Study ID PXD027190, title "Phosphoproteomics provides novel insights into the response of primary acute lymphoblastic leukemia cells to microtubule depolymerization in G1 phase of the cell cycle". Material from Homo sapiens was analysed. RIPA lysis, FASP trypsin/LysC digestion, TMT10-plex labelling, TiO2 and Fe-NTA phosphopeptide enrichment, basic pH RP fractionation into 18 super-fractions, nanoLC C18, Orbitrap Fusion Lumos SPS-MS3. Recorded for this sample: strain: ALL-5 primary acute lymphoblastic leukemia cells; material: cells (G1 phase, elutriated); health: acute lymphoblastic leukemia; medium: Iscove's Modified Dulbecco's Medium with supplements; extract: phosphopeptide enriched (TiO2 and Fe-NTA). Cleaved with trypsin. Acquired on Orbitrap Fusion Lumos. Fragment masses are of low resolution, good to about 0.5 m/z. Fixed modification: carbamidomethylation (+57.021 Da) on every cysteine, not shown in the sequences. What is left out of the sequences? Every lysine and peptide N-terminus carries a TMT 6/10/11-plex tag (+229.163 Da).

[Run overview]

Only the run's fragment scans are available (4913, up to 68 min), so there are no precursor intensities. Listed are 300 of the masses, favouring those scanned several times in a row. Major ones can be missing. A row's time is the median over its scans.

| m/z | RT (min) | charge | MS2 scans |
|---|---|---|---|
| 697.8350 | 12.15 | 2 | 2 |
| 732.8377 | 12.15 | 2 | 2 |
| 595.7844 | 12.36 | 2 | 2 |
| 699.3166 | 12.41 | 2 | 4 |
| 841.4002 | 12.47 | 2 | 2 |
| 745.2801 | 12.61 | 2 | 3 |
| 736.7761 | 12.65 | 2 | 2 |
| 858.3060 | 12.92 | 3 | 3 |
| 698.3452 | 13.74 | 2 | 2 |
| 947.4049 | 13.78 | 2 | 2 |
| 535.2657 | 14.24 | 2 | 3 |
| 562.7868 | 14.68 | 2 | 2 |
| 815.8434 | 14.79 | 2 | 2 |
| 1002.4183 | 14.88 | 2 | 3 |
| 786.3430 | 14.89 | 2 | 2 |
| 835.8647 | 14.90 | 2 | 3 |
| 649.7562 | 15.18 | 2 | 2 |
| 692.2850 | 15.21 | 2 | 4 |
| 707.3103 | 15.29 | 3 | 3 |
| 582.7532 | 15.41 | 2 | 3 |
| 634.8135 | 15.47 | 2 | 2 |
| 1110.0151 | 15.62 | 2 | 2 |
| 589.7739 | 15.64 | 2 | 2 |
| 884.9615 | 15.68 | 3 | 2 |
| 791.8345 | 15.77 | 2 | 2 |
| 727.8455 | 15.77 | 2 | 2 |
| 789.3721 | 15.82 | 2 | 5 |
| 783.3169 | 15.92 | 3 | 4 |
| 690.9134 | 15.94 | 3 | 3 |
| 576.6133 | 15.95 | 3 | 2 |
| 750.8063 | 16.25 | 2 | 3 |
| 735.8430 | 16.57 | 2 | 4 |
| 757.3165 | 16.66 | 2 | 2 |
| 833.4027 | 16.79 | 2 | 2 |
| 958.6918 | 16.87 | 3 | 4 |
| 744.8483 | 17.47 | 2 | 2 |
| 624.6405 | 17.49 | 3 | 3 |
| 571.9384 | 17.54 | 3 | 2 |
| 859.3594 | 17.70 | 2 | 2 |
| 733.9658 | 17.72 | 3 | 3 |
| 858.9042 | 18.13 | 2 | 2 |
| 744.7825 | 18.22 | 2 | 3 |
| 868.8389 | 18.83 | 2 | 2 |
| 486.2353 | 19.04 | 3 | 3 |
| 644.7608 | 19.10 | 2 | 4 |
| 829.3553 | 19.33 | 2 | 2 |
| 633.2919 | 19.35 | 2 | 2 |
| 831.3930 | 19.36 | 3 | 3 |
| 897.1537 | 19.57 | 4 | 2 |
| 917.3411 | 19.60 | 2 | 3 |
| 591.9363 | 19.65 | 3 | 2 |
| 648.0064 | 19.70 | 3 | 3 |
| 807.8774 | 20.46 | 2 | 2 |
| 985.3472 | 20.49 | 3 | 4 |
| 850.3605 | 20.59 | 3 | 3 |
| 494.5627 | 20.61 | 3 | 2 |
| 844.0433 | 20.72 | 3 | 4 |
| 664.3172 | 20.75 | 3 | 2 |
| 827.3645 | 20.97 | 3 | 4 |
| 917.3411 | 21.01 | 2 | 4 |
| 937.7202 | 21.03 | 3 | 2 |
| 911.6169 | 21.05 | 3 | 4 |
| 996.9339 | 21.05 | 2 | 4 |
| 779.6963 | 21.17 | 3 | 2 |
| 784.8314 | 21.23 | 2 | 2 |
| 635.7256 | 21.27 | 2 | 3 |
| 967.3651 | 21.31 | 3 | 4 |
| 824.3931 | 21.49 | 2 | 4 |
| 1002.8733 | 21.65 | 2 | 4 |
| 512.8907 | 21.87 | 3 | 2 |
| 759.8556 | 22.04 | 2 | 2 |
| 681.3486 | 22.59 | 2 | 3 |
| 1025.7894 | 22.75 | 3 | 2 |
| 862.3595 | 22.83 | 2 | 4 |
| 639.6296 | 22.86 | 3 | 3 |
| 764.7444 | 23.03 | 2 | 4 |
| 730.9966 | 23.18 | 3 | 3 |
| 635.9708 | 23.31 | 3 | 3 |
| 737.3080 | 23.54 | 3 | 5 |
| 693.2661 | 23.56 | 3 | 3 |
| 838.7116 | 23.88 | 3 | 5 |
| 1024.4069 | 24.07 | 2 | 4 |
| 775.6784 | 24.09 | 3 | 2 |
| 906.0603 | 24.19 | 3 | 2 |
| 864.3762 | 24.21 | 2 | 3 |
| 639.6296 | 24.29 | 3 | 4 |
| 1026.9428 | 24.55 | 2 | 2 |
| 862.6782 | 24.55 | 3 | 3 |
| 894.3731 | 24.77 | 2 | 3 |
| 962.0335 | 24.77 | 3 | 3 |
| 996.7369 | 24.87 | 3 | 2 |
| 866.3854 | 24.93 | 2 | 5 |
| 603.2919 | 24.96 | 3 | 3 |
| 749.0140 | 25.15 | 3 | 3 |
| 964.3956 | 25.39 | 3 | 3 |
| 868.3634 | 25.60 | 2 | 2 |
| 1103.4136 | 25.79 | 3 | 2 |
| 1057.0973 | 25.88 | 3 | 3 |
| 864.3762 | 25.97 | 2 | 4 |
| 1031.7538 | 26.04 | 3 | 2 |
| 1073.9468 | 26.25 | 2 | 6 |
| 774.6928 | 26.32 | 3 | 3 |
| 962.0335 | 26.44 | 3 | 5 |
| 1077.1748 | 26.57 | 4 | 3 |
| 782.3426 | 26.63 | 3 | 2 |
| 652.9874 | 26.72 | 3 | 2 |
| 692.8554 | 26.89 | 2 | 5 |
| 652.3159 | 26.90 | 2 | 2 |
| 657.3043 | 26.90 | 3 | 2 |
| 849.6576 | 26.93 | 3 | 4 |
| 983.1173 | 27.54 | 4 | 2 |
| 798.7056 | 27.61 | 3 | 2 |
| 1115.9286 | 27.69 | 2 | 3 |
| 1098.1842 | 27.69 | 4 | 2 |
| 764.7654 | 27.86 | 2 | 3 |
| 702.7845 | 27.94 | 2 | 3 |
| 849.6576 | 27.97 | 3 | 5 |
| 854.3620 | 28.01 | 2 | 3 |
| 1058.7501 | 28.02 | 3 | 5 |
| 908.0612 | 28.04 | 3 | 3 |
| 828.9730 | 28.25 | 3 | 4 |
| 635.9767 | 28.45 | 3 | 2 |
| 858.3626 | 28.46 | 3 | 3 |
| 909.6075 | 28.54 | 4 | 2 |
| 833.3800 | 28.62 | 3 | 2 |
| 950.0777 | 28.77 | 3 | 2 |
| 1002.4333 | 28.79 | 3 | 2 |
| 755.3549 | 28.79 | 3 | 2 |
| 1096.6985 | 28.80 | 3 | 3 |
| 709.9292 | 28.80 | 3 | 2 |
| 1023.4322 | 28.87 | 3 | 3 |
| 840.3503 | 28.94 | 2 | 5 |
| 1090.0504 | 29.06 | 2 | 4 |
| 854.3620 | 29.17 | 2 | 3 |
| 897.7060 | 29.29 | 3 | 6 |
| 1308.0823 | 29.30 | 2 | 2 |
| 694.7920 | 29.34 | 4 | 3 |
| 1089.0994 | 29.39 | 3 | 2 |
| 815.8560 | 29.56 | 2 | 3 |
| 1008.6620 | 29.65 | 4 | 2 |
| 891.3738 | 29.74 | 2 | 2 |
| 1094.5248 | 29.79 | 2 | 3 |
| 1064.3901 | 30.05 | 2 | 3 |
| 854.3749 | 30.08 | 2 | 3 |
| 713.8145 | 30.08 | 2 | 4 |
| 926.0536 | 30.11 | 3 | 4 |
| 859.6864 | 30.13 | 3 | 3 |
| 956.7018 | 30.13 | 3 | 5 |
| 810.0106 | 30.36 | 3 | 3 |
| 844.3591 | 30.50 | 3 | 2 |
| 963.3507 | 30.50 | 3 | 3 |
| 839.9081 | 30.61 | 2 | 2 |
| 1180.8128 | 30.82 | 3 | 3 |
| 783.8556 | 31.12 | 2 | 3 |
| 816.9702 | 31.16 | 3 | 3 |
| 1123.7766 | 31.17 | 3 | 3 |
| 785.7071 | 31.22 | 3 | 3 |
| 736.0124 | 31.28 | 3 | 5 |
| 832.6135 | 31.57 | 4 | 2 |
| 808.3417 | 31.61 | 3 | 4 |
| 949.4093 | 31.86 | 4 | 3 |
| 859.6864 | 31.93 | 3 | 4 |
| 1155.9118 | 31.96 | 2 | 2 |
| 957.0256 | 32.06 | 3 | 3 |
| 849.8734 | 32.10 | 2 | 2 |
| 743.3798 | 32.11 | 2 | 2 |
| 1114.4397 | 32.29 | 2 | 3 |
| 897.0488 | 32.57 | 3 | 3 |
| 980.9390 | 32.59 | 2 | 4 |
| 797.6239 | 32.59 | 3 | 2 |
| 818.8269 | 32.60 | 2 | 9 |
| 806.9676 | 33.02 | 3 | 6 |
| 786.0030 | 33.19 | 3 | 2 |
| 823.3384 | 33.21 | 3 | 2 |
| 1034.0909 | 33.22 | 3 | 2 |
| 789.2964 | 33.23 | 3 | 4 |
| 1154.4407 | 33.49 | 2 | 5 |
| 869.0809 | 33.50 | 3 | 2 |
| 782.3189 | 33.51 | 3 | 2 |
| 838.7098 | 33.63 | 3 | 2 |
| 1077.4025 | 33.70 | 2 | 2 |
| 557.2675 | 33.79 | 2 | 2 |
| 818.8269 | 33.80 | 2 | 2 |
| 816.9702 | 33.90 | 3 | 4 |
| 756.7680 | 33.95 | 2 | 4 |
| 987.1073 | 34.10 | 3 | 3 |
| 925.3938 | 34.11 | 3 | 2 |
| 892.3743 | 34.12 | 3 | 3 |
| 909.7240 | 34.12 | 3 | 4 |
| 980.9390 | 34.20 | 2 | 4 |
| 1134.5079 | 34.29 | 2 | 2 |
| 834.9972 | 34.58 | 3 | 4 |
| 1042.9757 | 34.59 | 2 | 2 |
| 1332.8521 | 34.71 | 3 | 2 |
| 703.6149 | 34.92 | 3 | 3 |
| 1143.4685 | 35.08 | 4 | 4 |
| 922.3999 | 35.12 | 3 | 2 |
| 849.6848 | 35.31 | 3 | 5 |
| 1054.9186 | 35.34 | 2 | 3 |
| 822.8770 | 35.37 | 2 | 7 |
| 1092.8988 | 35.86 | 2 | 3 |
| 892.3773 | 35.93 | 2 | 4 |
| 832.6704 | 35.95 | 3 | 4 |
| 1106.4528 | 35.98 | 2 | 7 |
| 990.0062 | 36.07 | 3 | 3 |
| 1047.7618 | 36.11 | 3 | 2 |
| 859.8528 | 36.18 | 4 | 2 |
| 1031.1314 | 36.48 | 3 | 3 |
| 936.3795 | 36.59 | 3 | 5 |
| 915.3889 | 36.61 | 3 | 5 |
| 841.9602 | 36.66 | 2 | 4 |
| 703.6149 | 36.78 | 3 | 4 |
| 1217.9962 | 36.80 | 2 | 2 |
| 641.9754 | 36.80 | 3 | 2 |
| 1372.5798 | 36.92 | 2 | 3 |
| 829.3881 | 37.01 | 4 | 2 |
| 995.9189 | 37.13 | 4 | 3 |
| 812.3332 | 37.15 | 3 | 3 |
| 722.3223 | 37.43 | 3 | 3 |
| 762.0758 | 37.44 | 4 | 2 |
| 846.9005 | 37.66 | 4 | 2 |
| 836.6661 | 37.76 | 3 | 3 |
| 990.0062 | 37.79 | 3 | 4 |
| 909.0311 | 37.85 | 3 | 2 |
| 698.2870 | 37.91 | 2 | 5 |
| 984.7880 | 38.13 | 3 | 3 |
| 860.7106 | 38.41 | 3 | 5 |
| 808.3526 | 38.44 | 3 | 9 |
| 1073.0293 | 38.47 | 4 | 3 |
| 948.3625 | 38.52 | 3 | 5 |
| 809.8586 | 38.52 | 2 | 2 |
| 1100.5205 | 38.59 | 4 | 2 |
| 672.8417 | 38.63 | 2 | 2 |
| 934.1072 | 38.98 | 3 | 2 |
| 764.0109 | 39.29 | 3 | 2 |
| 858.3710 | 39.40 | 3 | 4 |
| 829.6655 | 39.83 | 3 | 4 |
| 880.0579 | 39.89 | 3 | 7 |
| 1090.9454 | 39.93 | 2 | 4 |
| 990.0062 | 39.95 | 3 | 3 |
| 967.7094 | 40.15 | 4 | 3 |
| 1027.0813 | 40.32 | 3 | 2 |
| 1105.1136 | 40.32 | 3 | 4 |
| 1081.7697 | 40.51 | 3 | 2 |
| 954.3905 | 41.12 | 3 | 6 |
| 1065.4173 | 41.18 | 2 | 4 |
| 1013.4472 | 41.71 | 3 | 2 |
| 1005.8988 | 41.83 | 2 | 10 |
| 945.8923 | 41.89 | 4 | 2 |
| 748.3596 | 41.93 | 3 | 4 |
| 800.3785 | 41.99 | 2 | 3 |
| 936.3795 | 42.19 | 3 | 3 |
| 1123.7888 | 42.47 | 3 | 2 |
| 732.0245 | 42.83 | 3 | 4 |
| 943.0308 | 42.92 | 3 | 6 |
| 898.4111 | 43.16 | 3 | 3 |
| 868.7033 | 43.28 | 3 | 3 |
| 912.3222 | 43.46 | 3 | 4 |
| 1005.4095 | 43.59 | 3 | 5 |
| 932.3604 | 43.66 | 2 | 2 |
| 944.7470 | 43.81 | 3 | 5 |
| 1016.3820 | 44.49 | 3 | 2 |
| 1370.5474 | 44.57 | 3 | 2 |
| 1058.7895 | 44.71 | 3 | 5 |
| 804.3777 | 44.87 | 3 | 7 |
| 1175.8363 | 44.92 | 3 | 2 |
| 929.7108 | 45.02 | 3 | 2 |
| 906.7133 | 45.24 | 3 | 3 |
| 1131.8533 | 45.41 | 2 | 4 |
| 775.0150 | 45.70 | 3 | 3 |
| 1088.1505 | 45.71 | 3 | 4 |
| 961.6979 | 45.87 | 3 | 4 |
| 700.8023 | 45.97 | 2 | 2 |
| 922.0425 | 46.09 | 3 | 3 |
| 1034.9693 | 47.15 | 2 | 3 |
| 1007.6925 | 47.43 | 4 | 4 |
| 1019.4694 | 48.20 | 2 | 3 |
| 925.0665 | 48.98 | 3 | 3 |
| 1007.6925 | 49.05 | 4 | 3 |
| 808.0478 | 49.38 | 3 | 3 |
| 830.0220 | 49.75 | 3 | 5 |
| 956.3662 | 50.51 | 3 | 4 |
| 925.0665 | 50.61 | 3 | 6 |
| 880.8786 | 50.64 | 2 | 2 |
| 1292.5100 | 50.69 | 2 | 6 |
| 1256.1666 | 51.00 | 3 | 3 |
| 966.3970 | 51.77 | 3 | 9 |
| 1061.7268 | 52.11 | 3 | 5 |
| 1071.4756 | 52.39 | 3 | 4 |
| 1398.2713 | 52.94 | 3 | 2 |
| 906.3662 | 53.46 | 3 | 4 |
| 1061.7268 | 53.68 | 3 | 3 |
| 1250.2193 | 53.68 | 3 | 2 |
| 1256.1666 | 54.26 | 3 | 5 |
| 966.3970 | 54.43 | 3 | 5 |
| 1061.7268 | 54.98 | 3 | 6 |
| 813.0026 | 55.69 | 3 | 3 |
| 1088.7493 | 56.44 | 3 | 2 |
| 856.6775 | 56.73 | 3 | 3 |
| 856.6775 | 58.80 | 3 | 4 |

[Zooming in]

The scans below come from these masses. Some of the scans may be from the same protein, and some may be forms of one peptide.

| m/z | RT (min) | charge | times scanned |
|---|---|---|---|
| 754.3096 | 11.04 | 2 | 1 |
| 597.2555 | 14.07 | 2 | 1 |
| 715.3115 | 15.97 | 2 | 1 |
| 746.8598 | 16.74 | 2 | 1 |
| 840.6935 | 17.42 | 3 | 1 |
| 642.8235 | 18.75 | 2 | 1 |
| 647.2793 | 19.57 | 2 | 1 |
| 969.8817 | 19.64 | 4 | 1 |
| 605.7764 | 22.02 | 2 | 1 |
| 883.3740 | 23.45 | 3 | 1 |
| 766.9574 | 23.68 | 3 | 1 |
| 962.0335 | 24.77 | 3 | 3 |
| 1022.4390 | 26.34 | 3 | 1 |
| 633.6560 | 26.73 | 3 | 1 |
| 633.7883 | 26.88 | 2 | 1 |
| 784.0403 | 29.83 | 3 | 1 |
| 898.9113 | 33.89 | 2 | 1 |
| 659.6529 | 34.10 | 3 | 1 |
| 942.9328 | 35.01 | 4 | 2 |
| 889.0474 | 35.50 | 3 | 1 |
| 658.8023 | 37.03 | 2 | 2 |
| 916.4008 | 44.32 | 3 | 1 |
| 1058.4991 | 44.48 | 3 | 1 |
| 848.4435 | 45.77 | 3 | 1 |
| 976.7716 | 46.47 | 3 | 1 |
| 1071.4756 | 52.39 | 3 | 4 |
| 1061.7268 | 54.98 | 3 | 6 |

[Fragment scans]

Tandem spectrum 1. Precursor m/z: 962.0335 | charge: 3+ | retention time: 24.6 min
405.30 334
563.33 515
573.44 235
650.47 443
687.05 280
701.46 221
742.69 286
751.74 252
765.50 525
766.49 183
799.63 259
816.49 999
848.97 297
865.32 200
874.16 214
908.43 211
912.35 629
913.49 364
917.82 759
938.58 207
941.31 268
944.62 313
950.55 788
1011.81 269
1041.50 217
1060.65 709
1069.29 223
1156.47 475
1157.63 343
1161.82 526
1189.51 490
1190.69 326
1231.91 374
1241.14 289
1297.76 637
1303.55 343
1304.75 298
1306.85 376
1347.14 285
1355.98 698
ID: EVDQDDEENS[+79.9663]EEDEM[+15.9949]DSGTMVR
Est. probability: 99%
From: Serine/threonine-protein kinase 4 (STK4, Q13043)
Ion assignments: y3 (405.30) | y5 (563.33) | b3 (573.44) | y6 (650.47) | b10-H3PO4²⁺ (687.05) | b4 (701.46) | b11-H3PO4²⁺ (751.74) | y7 (765.50) | y7 isotope (766.49) | y14-H3PO4²⁺ (799.63) | b5 (816.49) | b12²⁺ (865.32) | y8 (912.35) | y8 isotope (913.49) | b15-H3PO4²⁺ (1011.81) | y9 (1041.50) | b15²⁺ or b7 (1060.65) | b16-H3PO4²⁺ (1069.29) | y10 (1156.47) | y10 isotope (1157.63) | b17²⁺ (1161.82) | b8 (1189.51) | b8 isotope (1190.69) | b9 (1303.55) | b9 isotope (1304.75) | b21-H3PO4²⁺ (1306.85) | b21²⁺ (1355.98)

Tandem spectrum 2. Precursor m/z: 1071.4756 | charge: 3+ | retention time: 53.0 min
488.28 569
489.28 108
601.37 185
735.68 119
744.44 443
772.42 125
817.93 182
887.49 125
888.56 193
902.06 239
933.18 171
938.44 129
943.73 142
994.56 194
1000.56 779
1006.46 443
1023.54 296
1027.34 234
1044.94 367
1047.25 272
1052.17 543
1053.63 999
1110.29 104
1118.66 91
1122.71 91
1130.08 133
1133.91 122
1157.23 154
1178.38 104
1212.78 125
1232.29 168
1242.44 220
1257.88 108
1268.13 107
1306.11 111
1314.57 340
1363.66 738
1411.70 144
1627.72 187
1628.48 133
ID: LLDLS[+79.9663]DSTSVAS[+79.9663]FPSADETDGNLPESR
Est. probability: 25%
Could also be: LLDLSDS[+79.9663]TSVAS[+79.9663]FPSADETDGNLPESR (15%); LLDLS[+79.9663]DSTS[+79.9663]VASFPSADETDGNLPESR (10%); LLDLSDSTS[+79.9663]VAS[+79.9663]FPSADETDGNLPESR (10%)
From: Rho-associated protein kinase 1 (ROCK1, Q13464), if the peptide is right
Ion assignments under the best match: y4 (488.28) | y4 isotope (489.28) | y5 (601.37) | y14²⁺ (744.44) | y7 (772.42) | y15²⁺ (817.93) | y8 (887.49) | b7 (1053.63) | b22-H3PO4²⁺ (1257.88) | b23-H3PO4²⁺ (1314.57) | b11 (1411.70) | b13-H3PO4 (1627.72)

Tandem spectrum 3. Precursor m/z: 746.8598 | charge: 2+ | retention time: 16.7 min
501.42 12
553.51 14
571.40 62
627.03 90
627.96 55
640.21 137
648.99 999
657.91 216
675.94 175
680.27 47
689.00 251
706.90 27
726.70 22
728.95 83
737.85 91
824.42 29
ID: TTS[+79.9663]RS[+79.9663]PVLSR
Est. probability: 50%
Could also be: TT[+79.9663]SRS[+79.9663]PVLSR (15%); T[+79.9663]TSRS[+79.9663]PVLSR (15%)
From: Mitogen-activated protein kinase kinase kinase kinase 4 (MAP4K4, O95819), if the peptide is right
Ion assignments under the best match: b3-H3PO4 (501.42) | y6-H3PO4 (640.21) | prec-H2O²⁺ (737.85) | b5-H3PO4 (824.42)

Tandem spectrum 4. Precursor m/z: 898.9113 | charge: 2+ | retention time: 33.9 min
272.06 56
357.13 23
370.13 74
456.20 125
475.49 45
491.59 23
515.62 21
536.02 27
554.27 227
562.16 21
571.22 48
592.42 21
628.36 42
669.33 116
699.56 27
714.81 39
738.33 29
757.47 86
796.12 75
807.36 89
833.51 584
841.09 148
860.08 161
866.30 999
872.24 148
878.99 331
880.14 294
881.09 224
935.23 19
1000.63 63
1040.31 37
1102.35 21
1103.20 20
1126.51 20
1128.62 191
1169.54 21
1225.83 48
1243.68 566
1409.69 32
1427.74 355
ID: ATLLEDQQDPSPSS[+79.9663]
Est. probability: 65%
Could also be: ATLLEDQQDPSPS[+79.9663]S (35%)
From: Echinoderm microtubule-associated protein-like 4 (EML4, Q9HC35)
Ion assignments under the best match: y3-H3PO4 (272.06) | y3 (370.13) | y5-H3PO4 (456.20) | y5 (554.27) | y6-H3PO4 (571.22) | b4 (628.36) | y6 (669.33) | b5 (757.47) | b7 (1000.63) | y9 (1040.31) | b8 (1128.62) | y10 (1169.54) | b9 (1243.68) | b11-H2O (1409.69) | b11 (1427.74)

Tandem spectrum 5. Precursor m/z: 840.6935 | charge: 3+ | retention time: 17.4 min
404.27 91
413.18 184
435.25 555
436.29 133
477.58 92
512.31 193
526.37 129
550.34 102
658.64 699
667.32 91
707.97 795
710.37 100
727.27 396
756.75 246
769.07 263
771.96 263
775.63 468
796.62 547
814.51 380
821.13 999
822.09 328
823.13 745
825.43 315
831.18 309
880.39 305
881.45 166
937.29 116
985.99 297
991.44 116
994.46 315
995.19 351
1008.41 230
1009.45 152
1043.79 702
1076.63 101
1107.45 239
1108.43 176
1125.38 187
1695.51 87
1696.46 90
ID: RGS[+79.9663]SQPESCDVQSNEDYPR
Est. probability: 60%
Could also be: RGSS[+79.9663]QPESCDVQSNEDYPR (35%)
From: F-box only protein 38 (FBXO38, Q6PIJ6)
Ion assignments under the best match: b5-H2O²⁺ (404.27) | b5²⁺ or b6-H3PO4²⁺ (413.18) | y3 (435.25) | y3 isotope (436.29) | b7-H3PO4²⁺ (477.58) | b3-H3PO4 (512.31) | b7²⁺ (526.37) | y4 (550.34) | b10-H3PO4²⁺ (658.64) | b11²⁺ (756.75) | b12-H3PO4²⁺ (771.96) | b12²⁺ (821.13) | b5 (825.43) | y7 (880.39) | y7 isotope (881.45) | b15-H3PO4²⁺ (937.29) | b15²⁺ (985.99) | y8-NH3 (991.44) | b16-H3PO4²⁺ (994.46) | y8 (1008.41) | y8 isotope (1009.45) | b16²⁺ (1043.79) | y9 (1107.45) | y9 isotope (1108.43) | b17²⁺ (1125.38)

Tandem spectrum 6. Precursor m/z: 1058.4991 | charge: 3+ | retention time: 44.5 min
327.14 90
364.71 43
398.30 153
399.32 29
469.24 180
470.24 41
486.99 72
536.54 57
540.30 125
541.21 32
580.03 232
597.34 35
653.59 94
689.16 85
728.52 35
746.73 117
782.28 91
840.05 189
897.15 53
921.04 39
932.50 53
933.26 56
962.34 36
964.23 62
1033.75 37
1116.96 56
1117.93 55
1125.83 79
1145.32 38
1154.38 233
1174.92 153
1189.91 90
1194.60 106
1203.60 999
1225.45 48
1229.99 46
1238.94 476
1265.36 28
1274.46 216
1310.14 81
ID: no confident match

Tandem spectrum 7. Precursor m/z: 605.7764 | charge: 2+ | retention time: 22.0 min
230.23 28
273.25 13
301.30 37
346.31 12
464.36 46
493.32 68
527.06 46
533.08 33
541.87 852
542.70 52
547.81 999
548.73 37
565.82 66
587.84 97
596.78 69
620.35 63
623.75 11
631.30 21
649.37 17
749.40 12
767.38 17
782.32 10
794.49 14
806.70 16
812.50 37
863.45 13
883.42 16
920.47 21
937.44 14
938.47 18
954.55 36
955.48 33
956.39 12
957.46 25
ID: AYS[+79.9663]SFGGGR
Est. probability: 80%
Could also be: AYSS[+79.9663]FGGGR (10%)
From: Eukaryotic translation initiation factor 4H (EIF4H, Q15056)
Ion assignments under the best match: b1 (301.30) | b2 (464.36) | y5 (493.32) | prec-H2O²⁺ (596.78) | b4-H3PO4 (620.35) | b3 (631.30) | y7-H3PO4 (649.37) | b5-H3PO4 (767.38) | y8-H3PO4 (812.50) | b8-H3PO4 (938.47)

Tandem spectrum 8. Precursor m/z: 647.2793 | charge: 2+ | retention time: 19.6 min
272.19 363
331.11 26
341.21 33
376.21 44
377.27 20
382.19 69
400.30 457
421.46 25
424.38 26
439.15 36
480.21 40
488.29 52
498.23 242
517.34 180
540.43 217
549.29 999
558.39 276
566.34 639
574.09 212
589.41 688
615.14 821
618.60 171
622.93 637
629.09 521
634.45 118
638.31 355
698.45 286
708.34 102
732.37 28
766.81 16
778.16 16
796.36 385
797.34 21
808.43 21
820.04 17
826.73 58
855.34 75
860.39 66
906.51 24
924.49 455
ID: TS[+79.9663]PIM[+15.9949]S[+79.9663]PR
Est. probability: 98%
From: Nuclear factor of activated T-cells, cytoplasmic 2 (NFATC2, Q13469)
Ion assignments: y2 (272.19) | b1 (331.11) | y3-H3PO4 (341.21) | b2-H3PO4 (400.30) | y3 (439.15) | b2-H2O (480.21) | y4-H3PO4 (488.29) | b2 (498.23) | prec-H2O²⁺ (638.31) | y6-H3PO4 (698.45) | b4 (708.34) | y6 (796.36) | y6 isotope (797.34) | b5 (855.34) | b6-H3PO4 (924.49)

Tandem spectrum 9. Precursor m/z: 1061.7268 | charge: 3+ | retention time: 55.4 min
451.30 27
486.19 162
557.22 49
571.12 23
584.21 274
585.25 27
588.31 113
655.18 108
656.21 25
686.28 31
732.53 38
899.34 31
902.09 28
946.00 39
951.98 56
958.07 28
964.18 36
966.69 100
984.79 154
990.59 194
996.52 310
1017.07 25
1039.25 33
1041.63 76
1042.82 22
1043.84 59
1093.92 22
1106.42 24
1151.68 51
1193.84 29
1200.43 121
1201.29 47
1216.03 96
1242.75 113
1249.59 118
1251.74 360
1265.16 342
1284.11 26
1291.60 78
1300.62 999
ID: none found

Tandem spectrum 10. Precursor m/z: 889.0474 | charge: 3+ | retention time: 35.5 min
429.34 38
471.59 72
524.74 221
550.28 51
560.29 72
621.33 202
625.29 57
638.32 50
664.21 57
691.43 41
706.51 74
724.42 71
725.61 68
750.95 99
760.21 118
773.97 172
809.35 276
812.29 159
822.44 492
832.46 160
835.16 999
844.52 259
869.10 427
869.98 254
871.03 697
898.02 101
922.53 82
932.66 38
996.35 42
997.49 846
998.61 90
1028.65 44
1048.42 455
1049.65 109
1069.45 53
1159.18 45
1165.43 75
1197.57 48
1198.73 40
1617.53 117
ID: SAMDS[+79.9663]PVPASM[+15.9949]FAPEPSS[+79.9663]PGAAR
Est. probability: 85%
Could also be: S[+79.9663]AMDSPVPASM[+15.9949]FAPEPSS[+79.9663]PGAAR (5%)
From: GTP-binding protein 1 (GTPBP1, O00178)
Ion assignments under the best match: y10²⁺ (524.74) | y11²⁺ (560.29) | y6-NH3 (621.33) | y6 (638.32) | b11-H2O²⁺ (691.43) | y8-H3PO4 (724.42) | y14²⁺ (750.95) | b13-H3PO4²⁺ (760.21) | b12²⁺ (773.97) | b13²⁺ or b14-H3PO4²⁺ (809.35) | y8 (822.44) | y16²⁺ (835.16) | b15²⁺ (922.53) | b8-H3PO4 (996.35) | b7 (997.49) | b7 isotope (998.61) | y10 (1048.42) | b9 (1165.43) | b13 (1617.53)

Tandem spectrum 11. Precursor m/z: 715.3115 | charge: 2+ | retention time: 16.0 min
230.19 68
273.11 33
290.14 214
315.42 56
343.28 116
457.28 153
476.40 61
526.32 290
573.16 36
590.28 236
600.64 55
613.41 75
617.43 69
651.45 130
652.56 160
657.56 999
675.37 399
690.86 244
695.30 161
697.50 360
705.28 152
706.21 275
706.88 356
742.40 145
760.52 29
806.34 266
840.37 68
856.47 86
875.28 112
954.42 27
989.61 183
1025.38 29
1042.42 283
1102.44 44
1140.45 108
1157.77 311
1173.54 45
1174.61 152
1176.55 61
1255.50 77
ID: LNS[+79.9663]SENGEDR
Est. probability: 98%
From: Arginine/serine-rich coiled-coil protein 2 (RSRC2, Q7L4I2)
Ion assignments: y2-NH3 (273.11) | y2 (290.14) | a1 (315.42) | b1 (343.28) | b2 (457.28) | y4 (476.40) | b3-H3PO4 (526.32) | y5-NH3 (573.16) | y5 (590.28) | b4-H3PO4 (613.41) | prec-H2O²⁺ (706.21) | b5-H3PO4 (742.40) | y7 (806.34) | b5 (840.37) | b6-H3PO4 (856.47) | y8-H3PO4 (875.28) | b6 (954.42) | b8-H3PO4 (1042.42) | b8 (1140.45) | b9 (1255.50)

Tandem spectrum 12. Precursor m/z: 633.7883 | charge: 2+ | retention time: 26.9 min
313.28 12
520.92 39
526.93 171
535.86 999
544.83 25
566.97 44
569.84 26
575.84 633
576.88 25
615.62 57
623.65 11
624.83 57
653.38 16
ID: QLS[+79.9663]LSS[+79.9663]SR
Est. probability: 15%
Could also be: QLS[+79.9663]LSSS[+79.9663]R (15%); QLS[+79.9663]LS[+79.9663]SSR (10%); QLSLS[+79.9663]S[+79.9663]SR (5%)
From: LIM domain-containing protein 1 (LIMD1, Q9UGP4), if the peptide is right
Ion assignments under the best match: prec-H2O²⁺ (624.83) | b4-H3PO4 (653.38)

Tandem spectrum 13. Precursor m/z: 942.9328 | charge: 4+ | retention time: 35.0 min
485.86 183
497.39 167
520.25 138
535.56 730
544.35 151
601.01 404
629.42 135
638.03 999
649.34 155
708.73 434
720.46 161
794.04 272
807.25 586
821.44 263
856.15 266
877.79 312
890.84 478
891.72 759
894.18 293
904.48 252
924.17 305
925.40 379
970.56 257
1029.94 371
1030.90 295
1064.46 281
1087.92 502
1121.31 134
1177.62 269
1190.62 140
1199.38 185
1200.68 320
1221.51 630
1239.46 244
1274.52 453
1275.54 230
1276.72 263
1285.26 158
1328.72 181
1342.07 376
ID: APVSSTESVIQS[+79.9663]NTPT[+79.9663]PPPSQPLNETAEEESR
Est. probability: 45%
Could also be: APVSSTESVIQSNT[+79.9663]PT[+79.9663]PPPSQPLNETAEEESR (30%); APVSSTESVIQS[+79.9663]NT[+79.9663]PTPPPSQPLNETAEEESR (5%)
From: Echinoderm microtubule-associated protein-like 4 (EML4, Q9HC35), if the peptide is right
Ion assignments under the best match: b3 (497.39) | y4 (520.25) | b9²⁺ (544.35) | b10²⁺ (601.01) | y11²⁺ (638.03) | y5 (649.34) | y6 (720.46) | y14²⁺ (794.04) | y7 (821.44) | y16²⁺ (890.84) | b15²⁺ (904.48) | b8-H2O (970.56) | y18²⁺ (1029.94) | y9 (1064.46) | y10 (1177.62) | b21-H3PO4²⁺ (1199.38) | b10 (1200.68) | y11 (1274.52) | y11 isotope (1275.54) | y22²⁺ (1285.26) | b11 (1328.72)

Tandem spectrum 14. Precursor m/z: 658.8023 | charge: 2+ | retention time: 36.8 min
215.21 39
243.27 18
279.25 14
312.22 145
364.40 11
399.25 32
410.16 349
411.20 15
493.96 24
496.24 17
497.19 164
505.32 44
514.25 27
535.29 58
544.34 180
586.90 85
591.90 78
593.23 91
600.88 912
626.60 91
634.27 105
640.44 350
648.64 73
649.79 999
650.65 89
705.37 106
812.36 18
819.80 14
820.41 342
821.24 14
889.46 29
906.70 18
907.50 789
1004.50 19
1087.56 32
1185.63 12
ID: FQEADSPT[+79.9663]L
Est. probability: 98%
From: Integrin beta-7 (ITGB7, P26010)
Ion assignments: y2-H3PO4 (215.21) | y3-H3PO4 (312.22) | y4-H3PO4 (399.25) | y3 (410.16) | y3 isotope (411.20) | y4 (497.19) | b2 (505.32) | y5-H3PO4 (514.25) | b3 (634.27) | prec-H2O²⁺ (649.79) | b4 (705.37) | b5 (820.41) | b5 isotope (821.24) | b6-H2O (889.46) | b6 (907.50) | b7 (1004.50) | b8-H3PO4 (1087.56)

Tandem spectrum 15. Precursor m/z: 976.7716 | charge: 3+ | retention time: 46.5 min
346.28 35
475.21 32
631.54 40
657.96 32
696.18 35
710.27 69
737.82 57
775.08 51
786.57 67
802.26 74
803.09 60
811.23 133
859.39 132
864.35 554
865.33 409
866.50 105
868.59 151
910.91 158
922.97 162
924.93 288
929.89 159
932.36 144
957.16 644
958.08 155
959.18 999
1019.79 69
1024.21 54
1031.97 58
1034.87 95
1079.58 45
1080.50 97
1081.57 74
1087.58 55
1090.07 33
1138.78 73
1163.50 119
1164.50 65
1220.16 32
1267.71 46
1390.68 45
ID: AILAS[+79.9663]ES[+79.9663]SIETEDLSEPEFQSTR
Est. probability: 20%
Could also be: AILAS[+79.9663]ESS[+79.9663]IETEDLSEPEFQSTR (20%); AILASES[+79.9663]S[+79.9663]IETEDLSEPEFQSTR (15%)
From: KICSTOR complex protein SZT2 (SZT2, Q5T011), if the peptide is right
Ion assignments under the best match: y3-NH3 (346.28) | b12²⁺ (811.23) | b13-H2O²⁺ (859.39) | y7 (864.35) | b13²⁺ (868.59) | b14²⁺ (924.93) | b15-H2O²⁺ (959.18) | y9 (1080.50) | b9-H3PO4 (1163.50) | b9-H3PO4 isotope (1164.50) | b10 (1390.68)

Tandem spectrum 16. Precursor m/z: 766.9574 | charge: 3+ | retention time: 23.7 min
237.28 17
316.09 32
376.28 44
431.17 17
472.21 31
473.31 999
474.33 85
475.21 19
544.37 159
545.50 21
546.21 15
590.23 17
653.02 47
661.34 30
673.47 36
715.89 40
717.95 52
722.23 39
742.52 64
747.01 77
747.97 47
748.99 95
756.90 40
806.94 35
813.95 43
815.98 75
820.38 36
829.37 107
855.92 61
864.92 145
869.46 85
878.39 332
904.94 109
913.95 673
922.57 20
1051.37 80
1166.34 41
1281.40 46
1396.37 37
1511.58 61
ID: QDS[+79.9663]S[+79.9663]DEDDDDDEAPK
Est. probability: 99%
From: Chromodomain-helicase-DNA-binding protein 2 (CHD2, O14647)
Ion assignments: y1 (376.28) | y2 or b2 (473.31) | y3 (544.37) | y3 isotope (545.50) | y4 (673.47) | y11²⁺ (747.01) | b11²⁺ (813.95) | b12-H3PO4²⁺ (829.37) | b13-H3PO4²⁺ or y13-H3PO4²⁺ (864.92) | b12-H2O²⁺ (869.46) | b12²⁺ (878.39) | b13-H2O²⁺ or y13-H2O²⁺ (904.94) | y13²⁺ or b13²⁺ (913.95) | y14-H3PO4²⁺ (922.57) | b6 (1051.37) | b7 (1166.34) | b8 (1281.40) | b9 (1396.37) | b10 (1511.58)

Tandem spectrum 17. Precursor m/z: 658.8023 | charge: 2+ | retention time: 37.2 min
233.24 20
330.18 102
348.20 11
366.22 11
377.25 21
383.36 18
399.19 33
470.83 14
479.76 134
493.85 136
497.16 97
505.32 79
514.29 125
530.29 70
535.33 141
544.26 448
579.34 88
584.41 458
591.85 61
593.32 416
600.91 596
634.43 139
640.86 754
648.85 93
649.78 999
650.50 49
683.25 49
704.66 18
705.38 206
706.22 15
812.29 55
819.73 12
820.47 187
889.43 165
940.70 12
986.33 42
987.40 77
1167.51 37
The same precursor as scan 14 and at about the same time. A modification may sit on another residue here, which would move the fragments between the two sites. The peaks in common include that scan's b2, b3, b4, b5 and y4.
ID: FQEADS[+79.9663]PTL
Est. probability: 99%
From: Integrin beta-7 (ITGB7, P26010)
Ion assignments: y2 (233.24) | y3 (330.18) | b1 (377.25) | y4-H3PO4 (399.19) | y4 (497.16) | b2 (505.32) | y5-H3PO4 (514.29) | b3 (634.43) | prec-H2O²⁺ (649.78) | prec-NH3²⁺ (650.50) | y6 (683.25) | b4 (705.38) | b4 isotope (706.22) | y7 (812.29) | b5 (820.47) | b6-H3PO4 (889.43) | b7-H3PO4 (986.33) | b6 (987.40) | b8-H2O (1167.51)

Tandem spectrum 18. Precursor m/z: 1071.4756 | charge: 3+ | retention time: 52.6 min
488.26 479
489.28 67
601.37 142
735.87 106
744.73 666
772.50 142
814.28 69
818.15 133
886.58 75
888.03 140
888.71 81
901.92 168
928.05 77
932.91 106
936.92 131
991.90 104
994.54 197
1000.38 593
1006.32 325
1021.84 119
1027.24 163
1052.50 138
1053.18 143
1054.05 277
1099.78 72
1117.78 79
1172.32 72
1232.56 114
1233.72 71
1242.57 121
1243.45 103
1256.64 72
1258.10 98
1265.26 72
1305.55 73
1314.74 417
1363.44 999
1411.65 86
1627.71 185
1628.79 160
ID: LLDLSDS[+79.9663]TSVAS[+79.9663]FPSADETDGNLPESR
Est. probability: 45%
Could also be: LLDLSDSTS[+79.9663]VAS[+79.9663]FPSADETDGNLPESR (15%); LLDLS[+79.9663]DSTSVAS[+79.9663]FPSADETDGNLPESR (15%); LLDLSDST[+79.9663]SVAS[+79.9663]FPSADETDGNLPESR (10%)
From: Rho-associated protein kinase 1 (ROCK1, Q13464)
Ion assignments under the best match: y4 (488.26) | y4 isotope (489.28) | y5 (601.37) | y14²⁺ (744.73) | y7 (772.50) | b13-H3PO4²⁺ (814.28) | y15²⁺ (818.15) | b6 (886.58) | y17-H3PO4²⁺ (888.03) | y17-H2O²⁺ (928.05) | y17²⁺ (936.92) | y11 (1232.56) | y11 isotope (1233.72) | y23²⁺ (1265.26) | b23²⁺ (1363.44) | b11 or b24²⁺ (1411.65) | b13-H3PO4 (1627.71) | b13-H3PO4 isotope (1628.79)

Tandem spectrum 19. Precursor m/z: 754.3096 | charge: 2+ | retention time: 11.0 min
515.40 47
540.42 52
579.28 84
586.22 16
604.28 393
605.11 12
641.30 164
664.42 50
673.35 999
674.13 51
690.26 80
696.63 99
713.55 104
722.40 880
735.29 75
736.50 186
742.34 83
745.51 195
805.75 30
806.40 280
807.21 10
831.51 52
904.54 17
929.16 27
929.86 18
ID: M[+15.9949]SDTGS[+79.9663]PGM[+15.9949]QR
Est. probability: 85%
Could also be: M[+15.9949]SDT[+79.9663]GSPGM[+15.9949]QR (5%)
From: Kinesin-like protein KIF1B (KIF1B, O60333)
Ion assignments under the best match: b3 (579.28) | y5 (604.28) | y5 isotope (605.11) | y6-H3PO4 (673.35) | prec-H2O²⁺ (745.51) | b6-H3PO4 (806.40) | b6-H3PO4 isotope (807.21) | y8-H3PO4 (831.51) | y8 (929.16)

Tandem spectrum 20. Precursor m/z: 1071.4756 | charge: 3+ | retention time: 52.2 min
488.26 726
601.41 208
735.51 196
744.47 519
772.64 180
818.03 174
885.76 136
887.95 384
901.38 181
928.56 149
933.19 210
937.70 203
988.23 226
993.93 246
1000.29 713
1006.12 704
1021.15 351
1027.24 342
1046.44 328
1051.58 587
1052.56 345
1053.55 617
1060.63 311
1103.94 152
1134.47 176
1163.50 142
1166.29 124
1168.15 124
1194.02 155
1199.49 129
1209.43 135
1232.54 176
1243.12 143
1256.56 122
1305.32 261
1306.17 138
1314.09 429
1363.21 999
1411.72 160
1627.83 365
ID: LLDLS[+79.9663]DSTSVAS[+79.9663]FPSADETDGNLPESR
Est. probability: 45%
Could also be: LLDLS[+79.9663]DSTS[+79.9663]VASFPSADETDGNLPESR (15%); LLDLSDS[+79.9663]TSVAS[+79.9663]FPSADETDGNLPESR (10%); LLDLS[+79.9663]DS[+79.9663]TSVASFPSADETDGNLPESR (5%)
From: Rho-associated protein kinase 1 (ROCK1, Q13464), if the peptide is right
Ion assignments under the best match: y4 (488.26) | y5 (601.41) | y14-H2O²⁺ (735.51) | y14²⁺ (744.47) | y15²⁺ (818.03) | y17-H3PO4²⁺ (887.95) | y16²⁺ (901.38) | y18-H3PO4²⁺ (937.70) | y19-H2O²⁺ (1021.15) | b7 (1053.55) | b18-H2O²⁺ (1103.94) | b19²⁺ (1163.50) | y11 (1232.54) | b23-H3PO4²⁺ (1314.09) | b23²⁺ (1363.21) | b11 (1411.72) | b13-H3PO4 (1627.83)

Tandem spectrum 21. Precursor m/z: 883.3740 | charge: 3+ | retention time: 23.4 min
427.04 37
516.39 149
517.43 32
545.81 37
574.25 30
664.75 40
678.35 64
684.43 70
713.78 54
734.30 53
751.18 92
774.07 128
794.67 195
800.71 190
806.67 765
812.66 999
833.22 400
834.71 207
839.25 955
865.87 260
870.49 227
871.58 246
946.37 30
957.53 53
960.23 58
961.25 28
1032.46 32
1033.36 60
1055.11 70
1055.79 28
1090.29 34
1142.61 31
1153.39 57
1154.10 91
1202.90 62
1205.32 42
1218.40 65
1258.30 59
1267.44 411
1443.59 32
ID: SAGAPASVSGQDADGSTS[+79.9663]PRS[+79.9663]QEP
Est. probability: 55%
Could also be: SAGAPASVSGQDADGS[+79.9663]TS[+79.9663]PRSQEP (15%); SAGAPASVSGQDADGST[+79.9663]S[+79.9663]PRSQEP (5%)
From: Megakaryocyte-associated tyrosine-protein kinase (MATK, P42679), if the peptide is right
Ion assignments under the best match: b4 (516.39) | b4 isotope (517.43) | y5-H2O (678.35) | b6 (684.43) | b15²⁺ (751.18) | b16²⁺ (794.67) | b8 (870.49) | b9 (957.53) | y7 (960.23) | y7 isotope (961.25) | b20²⁺ (1055.11) | b11 (1142.61) | b22-H3PO4²⁺ (1153.39) | y10 (1205.32) | b23-H3PO4²⁺ (1218.40) | b23²⁺ (1267.44) | b14 (1443.59)

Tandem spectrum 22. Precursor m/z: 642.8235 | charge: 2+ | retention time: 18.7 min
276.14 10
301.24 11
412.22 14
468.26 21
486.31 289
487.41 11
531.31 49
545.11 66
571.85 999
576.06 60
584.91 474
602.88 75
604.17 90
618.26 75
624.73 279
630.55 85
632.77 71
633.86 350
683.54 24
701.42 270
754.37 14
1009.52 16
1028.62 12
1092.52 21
ID: ATETS[+79.9663]PLTR
Est. probability: 98%
From: Kinesin-like protein KIF21B (KIF21B, O75037)
Ion assignments: y2 (276.14) | b1 (301.24) | y4-H2O (468.26) | y4 (486.31) | y4 isotope (487.41) | b3 (531.31) | prec-H2O²⁺ (633.86) | b5-H3PO4 (701.42) | y6 (754.37) | b7 (1009.52) | b8-H2O (1092.52)

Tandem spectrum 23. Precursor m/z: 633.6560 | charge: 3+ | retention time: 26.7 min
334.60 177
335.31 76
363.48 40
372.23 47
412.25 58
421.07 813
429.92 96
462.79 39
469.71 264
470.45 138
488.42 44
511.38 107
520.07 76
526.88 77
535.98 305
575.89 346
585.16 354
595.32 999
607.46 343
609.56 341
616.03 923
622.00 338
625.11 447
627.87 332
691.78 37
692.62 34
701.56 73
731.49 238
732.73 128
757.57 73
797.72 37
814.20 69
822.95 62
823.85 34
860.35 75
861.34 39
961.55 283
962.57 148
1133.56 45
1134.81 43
ID: RVNS[+79.9663]GDTEVGSSLLR
Est. probability: 99%
From: E3 ubiquitin-protein ligase MYCBP2 (MYCBP2, O75592)
Ion assignments: b4-H3PO4²⁺ (334.60) | b5-H3PO4²⁺ (363.48) | b5²⁺ (412.25) | b6-H3PO4²⁺ (421.07) | b6²⁺ (469.71) | y4 (488.42) | b7-H2O²⁺ (511.38) | b8-H3PO4²⁺ (535.98) | b8-H2O²⁺ (575.89) | b8²⁺ or b9-H3PO4²⁺ (585.16) | prec-H2O³⁺ (627.87) | y7 (731.49) | b14-H3PO4²⁺ (814.20) | y8 (860.35) | y8 isotope (861.34) | y9 (961.55) | y9 isotope (962.57) | y11 (1133.56)

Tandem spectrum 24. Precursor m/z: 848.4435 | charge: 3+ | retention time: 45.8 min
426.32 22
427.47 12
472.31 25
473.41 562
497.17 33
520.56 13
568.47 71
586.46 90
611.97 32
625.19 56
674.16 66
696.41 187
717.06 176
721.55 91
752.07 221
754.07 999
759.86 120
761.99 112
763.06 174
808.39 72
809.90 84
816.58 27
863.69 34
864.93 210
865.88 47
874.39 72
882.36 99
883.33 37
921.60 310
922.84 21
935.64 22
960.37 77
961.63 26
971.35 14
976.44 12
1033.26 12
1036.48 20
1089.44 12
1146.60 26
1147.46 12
ID: APRSHT[+79.9663]LLS[+79.9663]PS[+79.9663]PKPK
Est. probability: 10%
Could also be: APRS[+79.9663]HT[+79.9663]LLS[+79.9663]PSPKPK (5%); APRS[+79.9663]HTLLS[+79.9663]PS[+79.9663]PKPK (5%)
From: Potassium voltage-gated channel subfamily KQT member 1 (KCNQ1, P51787), if the peptide is right
Ion assignments under the best match: y2 (473.41) | b11-H3PO4²⁺ (759.86) | b12-H3PO4²⁺ (808.39) | y10-H2O²⁺ (874.39)

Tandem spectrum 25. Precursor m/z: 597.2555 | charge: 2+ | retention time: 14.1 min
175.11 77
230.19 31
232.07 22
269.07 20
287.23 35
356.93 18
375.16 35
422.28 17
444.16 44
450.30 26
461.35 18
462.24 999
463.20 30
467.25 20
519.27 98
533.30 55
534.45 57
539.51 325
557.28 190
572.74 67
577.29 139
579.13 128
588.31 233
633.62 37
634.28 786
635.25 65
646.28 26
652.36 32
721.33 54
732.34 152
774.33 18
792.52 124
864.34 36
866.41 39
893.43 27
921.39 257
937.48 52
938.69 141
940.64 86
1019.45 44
ID: GYS[+79.9663]DSAER
Est. probability: 95%
From: 3',5'-cyclic-AMP phosphodiesterase 4A (PDE4A, P27815)
Ion assignments: y1 (175.11) | b1 (287.23) | y3 (375.16) | a2 (422.28) | y4-H2O (444.16) | b2 (450.30) | y4 (462.24) | y4 isotope (463.20) | b3-H3PO4 (519.27) | y5 (577.29) | prec-H2O²⁺ (588.31) | b4-H3PO4 (634.28) | b4-H3PO4 isotope (635.25) | y6-H3PO4 (646.28) | b5-H3PO4 (721.33) | b4 (732.34) | b6-H3PO4 (792.52) | b7-H3PO4 (921.39) | b7 (1019.45)

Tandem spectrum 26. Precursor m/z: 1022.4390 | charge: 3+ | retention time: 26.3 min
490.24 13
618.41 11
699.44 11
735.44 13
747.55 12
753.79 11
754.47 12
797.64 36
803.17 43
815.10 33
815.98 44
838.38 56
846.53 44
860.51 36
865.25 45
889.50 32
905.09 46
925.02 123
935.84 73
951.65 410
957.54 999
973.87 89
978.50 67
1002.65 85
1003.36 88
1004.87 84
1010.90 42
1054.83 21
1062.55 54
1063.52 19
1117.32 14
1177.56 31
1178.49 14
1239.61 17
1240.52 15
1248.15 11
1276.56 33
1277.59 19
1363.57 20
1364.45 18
ID: AES[+79.9663]ISS[+79.9663]DEEVHESVDSDNQQNK
Est. probability: 55%
Could also be: AESIS[+79.9663]S[+79.9663]DEEVHESVDSDNQQNK (25%); AES[+79.9663]IS[+79.9663]SDEEVHESVDSDNQQNK (5%); AES[+79.9663]ISSDEEVHES[+79.9663]VDSDNQQNK (5%)
From: Zinc fingers and homeoboxes protein 1 (ZHX1, Q9UKY1)
Ion assignments under the best match: b5-H3PO4 (699.44) | b12-H3PO4²⁺ (803.17) | b13-H3PO4²⁺ (846.53) | y5 (860.51) | y13²⁺ (865.25) | b14-H2O²⁺ (935.84) | y6-H2O (957.54) | b15²⁺ (1002.65) | b17-H3PO4²⁺ (1054.83) | y7 (1062.55) | y7 isotope (1063.52) | y8 (1177.56) | y8 isotope (1178.49) | y9 (1276.56) | y9 isotope (1277.59) | y10 (1363.57) | y10 isotope (1364.45)

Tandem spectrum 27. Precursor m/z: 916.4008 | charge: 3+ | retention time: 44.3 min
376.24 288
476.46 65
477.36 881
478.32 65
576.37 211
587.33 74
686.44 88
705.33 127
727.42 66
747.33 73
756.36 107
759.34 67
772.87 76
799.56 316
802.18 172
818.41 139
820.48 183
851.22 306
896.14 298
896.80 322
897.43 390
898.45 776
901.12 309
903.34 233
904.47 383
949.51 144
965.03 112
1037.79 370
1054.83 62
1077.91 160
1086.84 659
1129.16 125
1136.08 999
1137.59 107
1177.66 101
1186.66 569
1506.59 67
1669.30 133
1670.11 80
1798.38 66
ID: DIEVLS[+79.9663]EDT[+79.9663]DYEEDEVTK
Est. probability: 65%
Could also be: DIEVLS[+79.9663]EDTDY[+79.9663]EEDEVTK (25%); DIEVLSEDT[+79.9663]DY[+79.9663]EEDEVTK (5%)
From: AT-rich interactive domain-containing protein 4B (ARID4B, Q4LE39)
Ion assignments under the best match: y1 (376.24) | y2 (477.36) | y2 isotope (478.32) | y3 (576.37) | b3 (587.33) | b4 (686.44) | y4 (705.33) | b5 (799.56) | y5 (820.48) | b12-H3PO4²⁺ (851.22) | y6 (949.51) | b15-H3PO4²⁺ (1037.79) | b15²⁺ or b16-H3PO4²⁺ (1086.84) | b16²⁺ (1136.08) | b17-H3PO4²⁺ (1137.59) | b17-H2O²⁺ (1177.66) | b17²⁺ (1186.66) | b10 (1506.59)

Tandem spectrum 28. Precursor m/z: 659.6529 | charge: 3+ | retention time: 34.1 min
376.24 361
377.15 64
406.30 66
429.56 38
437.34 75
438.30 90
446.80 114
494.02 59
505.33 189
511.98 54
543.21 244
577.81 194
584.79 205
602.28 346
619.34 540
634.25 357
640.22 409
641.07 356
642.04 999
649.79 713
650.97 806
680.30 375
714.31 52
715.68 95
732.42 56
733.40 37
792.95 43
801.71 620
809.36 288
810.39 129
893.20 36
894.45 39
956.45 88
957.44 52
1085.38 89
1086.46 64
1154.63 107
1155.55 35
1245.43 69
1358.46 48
ID: SS[+79.9663]PVEFECINEK
Est. probability: 90%
Could also be: S[+79.9663]SPVEFECINEK (5%)
From: Copine-3 (CPNE3, O75131)
Ion assignments under the best match: y1 (376.24) | y1 isotope (377.15) | y5²⁺ (446.80) | y2 (505.33) | b7²⁺ (543.21) | y7²⁺ (584.79) | y3-NH3 (602.28) | y3 (619.34) | y8²⁺ (649.79) | b4 (680.30) | y4 (732.42) | b11²⁺ (801.71) | b5 (809.36) | b5 isotope (810.39) | b6 (956.45) | b6 isotope (957.44) | b7 (1085.38) | b7 isotope (1086.46) | b8 (1245.43) | b9 (1358.46)

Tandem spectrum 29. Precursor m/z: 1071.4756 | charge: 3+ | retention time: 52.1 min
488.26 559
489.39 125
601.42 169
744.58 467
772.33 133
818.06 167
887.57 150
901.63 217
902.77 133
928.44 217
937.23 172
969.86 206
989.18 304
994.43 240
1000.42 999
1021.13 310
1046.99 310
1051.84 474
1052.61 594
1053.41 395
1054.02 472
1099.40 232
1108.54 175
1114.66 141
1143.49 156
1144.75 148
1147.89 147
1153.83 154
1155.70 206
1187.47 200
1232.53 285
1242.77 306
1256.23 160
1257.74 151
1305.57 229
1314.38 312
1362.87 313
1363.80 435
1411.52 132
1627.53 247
ID: LLDLS[+79.9663]DSTSVAS[+79.9663]FPSADETDGNLPESR
Est. probability: 30%
Could also be: LLDLSDS[+79.9663]TSVAS[+79.9663]FPSADETDGNLPESR (15%); LLDLSDSTS[+79.9663]VAS[+79.9663]FPSADETDGNLPESR (10%); LLDLS[+79.9663]DSTS[+79.9663]VASFPSADETDGNLPESR (5%)
From: Rho-associated protein kinase 1 (ROCK1, Q13464), if the peptide is right
Ion assignments under the best match: y4 (488.26) | y4 isotope (489.39) | y5 (601.42) | y14²⁺ (744.58) | y7 (772.33) | y15²⁺ (818.06) | y8 (887.57) | y16²⁺ (901.63) | y17²⁺ (937.23) | y19-H2O²⁺ (1021.13) | y10-H2O (1099.40) | b19-H3PO4²⁺ (1114.66) | b9-H3PO4 (1143.49) | y11 (1232.53) | b10-H3PO4 (1242.77) | y23-H2O²⁺ (1256.23) | b22-H3PO4²⁺ (1257.74) | b23-H3PO4²⁺ (1314.38) | b24-H3PO4²⁺ or b23²⁺ (1362.87) | b24²⁺ or b11 (1411.52)

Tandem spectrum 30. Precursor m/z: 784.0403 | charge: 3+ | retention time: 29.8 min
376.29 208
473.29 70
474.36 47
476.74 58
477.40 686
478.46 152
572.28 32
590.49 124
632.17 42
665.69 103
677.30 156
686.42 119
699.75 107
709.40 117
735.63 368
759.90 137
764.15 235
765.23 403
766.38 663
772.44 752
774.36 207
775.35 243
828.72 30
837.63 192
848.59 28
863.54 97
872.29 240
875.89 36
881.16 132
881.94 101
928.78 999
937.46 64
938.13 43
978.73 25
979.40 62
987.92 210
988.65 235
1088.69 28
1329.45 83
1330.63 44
ID: GTNS[+79.9663]SDSEELSAGESITK
Est. probability: 50%
Could also be: GTNSS[+79.9663]DSEELSAGESITK (20%); GTNSSDS[+79.9663]EELSAGESITK (10%); GT[+79.9663]NSSDSEELSAGESITK (5%)
From: AT-rich interactive domain-containing protein 4B (ARID4B, Q4LE39)
Ion assignments under the best match: y1 (376.29) | y2 (477.40) | y2 isotope (478.46) | y3 (590.49) | b10²⁺ (665.69) | b11-H2O²⁺ (699.75) | b12-H2O²⁺ (735.63) | b14²⁺ (837.63) | y6 (863.54) | y15-H3PO4²⁺ (875.89) | b15²⁺ (881.16) | b16-H2O²⁺ (928.78) | b16²⁺ (937.46) | b17²⁺ (987.92) | b10 (1329.45) | b10 isotope (1330.63)

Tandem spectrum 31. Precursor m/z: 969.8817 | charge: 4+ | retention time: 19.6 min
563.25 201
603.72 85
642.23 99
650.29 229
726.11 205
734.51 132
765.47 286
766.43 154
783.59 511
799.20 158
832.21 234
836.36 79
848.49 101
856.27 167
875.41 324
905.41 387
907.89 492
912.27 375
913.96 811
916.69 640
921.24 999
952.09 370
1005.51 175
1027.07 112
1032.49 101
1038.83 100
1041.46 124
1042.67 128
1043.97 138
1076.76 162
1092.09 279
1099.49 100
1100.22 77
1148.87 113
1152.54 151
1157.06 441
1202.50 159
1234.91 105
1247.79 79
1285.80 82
Compared with scan 1, the neutral mass is about 992.42 Da heavier. Recurring here: that scan's y5, y6, y7, y8 and y9.
ID: RQES[+79.9663]QQREVDQDDEENS[+79.9663]EEDEM[+15.9949]DSGTMVR
Est. probability: 98%
From: Serine/threonine-protein kinase 4 (STK4, Q13043)
Ion assignments: y5 (563.25) | y6 (650.29) | b9²⁺ (726.11) | b10-H3PO4²⁺ (734.51) | y7 (765.47) | y7 isotope (766.43) | b10²⁺ (783.59) | y14²⁺ (848.49) | b12-H3PO4²⁺ (856.27) | b12²⁺ or y23-H3PO4³⁺ (905.41) | b19³⁺ (907.89) | y8 (912.27) | b14²⁺ (1027.07) | y9 (1041.46) | b15-H3PO4²⁺ (1042.67) | b23³⁺ (1076.76) | b16²⁺ (1148.87) | b28³⁺ (1234.91) | b18-H3PO4²⁺ (1247.79)

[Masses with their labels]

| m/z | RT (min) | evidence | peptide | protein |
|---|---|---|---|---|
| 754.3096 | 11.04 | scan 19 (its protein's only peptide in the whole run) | M[+15.9949]SDTGS[+79.9663]PGM[+15.9949]QR (site uncertain) | KIF1B (rests on one peptide) |
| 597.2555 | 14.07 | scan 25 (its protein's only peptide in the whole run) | GYS[+79.9663]DSAER | PDE4A (rests on one peptide) |
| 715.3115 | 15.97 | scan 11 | LNS[+79.9663]SENGEDR | RSRC2 |
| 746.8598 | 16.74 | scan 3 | TTS[+79.9663]RS[+79.9663]PVLSR (uncertain) | MAP4K4, if the peptide is right |
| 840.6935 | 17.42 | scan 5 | RGS[+79.9663]SQPESCDVQSNEDYPR (site uncertain) | FBXO38 |
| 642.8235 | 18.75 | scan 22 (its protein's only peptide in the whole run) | ATETS[+79.9663]PLTR | KIF21B (rests on one peptide) |
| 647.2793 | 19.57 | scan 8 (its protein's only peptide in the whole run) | TS[+79.9663]PIM[+15.9949]S[+79.9663]PR | NFATC2 (rests on one peptide) |
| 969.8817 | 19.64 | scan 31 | RQES[+79.9663]QQREVDQDDEENS[+79.9663]EEDEM[+15.9949]DSGTMVR | STK4 |
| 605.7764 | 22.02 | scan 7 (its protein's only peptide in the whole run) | AYS[+79.9663]SFGGGR (site uncertain) | EIF4H (rests on one peptide) |
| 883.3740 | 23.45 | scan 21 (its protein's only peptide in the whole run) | SAGAPASVSGQDADGSTS[+79.9663]PRS[+79.9663]QEP (uncertain) | MATK, if the peptide is right (rests on one peptide) |
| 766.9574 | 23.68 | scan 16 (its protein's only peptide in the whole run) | QDS[+79.9663]S[+79.9663]DEDDDDDEAPK | CHD2 (rests on one peptide) |
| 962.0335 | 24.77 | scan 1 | EVDQDDEENS[+79.9663]EEDEM[+15.9949]DSGTMVR | STK4 |
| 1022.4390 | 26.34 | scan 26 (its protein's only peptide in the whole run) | AES[+79.9663]ISS[+79.9663]DEEVHESVDSDNQQNK (site uncertain) | ZHX1 (rests on one peptide) |
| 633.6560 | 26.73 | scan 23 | RVNS[+79.9663]GDTEVGSSLLR | MYCBP2 |
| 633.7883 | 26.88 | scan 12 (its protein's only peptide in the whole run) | QLS[+79.9663]LSS[+79.9663]SR (only a guess) | LIMD1, if the peptide is right (rests on one peptide) |
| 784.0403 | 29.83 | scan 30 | GTNS[+79.9663]SDSEELSAGESITK (site uncertain) | ARID4B |
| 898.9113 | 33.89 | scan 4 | ATLLEDQQDPSPSS[+79.9663] (site uncertain) | EML4 |
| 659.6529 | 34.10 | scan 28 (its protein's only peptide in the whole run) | SS[+79.9663]PVEFECINEK (site uncertain) | CPNE3 (rests on one peptide) |
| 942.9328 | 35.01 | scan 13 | APVSSTESVIQS[+79.9663]NTPT[+79.9663]PPPSQPLNETAEEESR (only a guess) | EML4, if the peptide is right |
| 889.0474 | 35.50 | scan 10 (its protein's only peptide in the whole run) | SAMDS[+79.9663]PVPASM[+15.9949]FAPEPSS[+79.9663]PGAAR (site uncertain) | GTPBP1 (rests on one peptide) |
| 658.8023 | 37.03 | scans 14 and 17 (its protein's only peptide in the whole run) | FQEADS[+79.9663]PTL | ITGB7 (rests on one peptide) |
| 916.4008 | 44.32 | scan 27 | DIEVLS[+79.9663]EDT[+79.9663]DYEEDEVTK (site uncertain) | ARID4B |
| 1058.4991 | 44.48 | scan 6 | unknown | - |
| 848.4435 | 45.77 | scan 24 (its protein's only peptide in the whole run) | APRSHT[+79.9663]LLS[+79.9663]PS[+79.9663]PKPK (only a guess) | KCNQ1, if the peptide is right (rests on one peptide) |
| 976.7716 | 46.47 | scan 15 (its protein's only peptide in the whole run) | AILAS[+79.9663]ES[+79.9663]SIETEDLSEPEFQSTR (only a guess) | SZT2, if the peptide is right (rests on one peptide) |
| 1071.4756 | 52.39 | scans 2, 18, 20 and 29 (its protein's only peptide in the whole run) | LLDLSDS[+79.9663]TSVAS[+79.9663]FPSADETDGNLPESR (site uncertain) | ROCK1 (rests on one peptide) |
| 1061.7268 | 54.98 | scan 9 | unknown | - |

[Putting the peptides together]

- Scans 1 and 31: 2 peptides of Serine/threonine-protein kinase 4 (STK4, Q13043). These scans cover residues 304-332 of its 487 residues.
- Scans 27 and 30: 2 peptides of AT-rich interactive domain-containing protein 4B (ARID4B, Q4LE39). These scans cover residues 785-802 and 1149-1166 of its 1312 residues.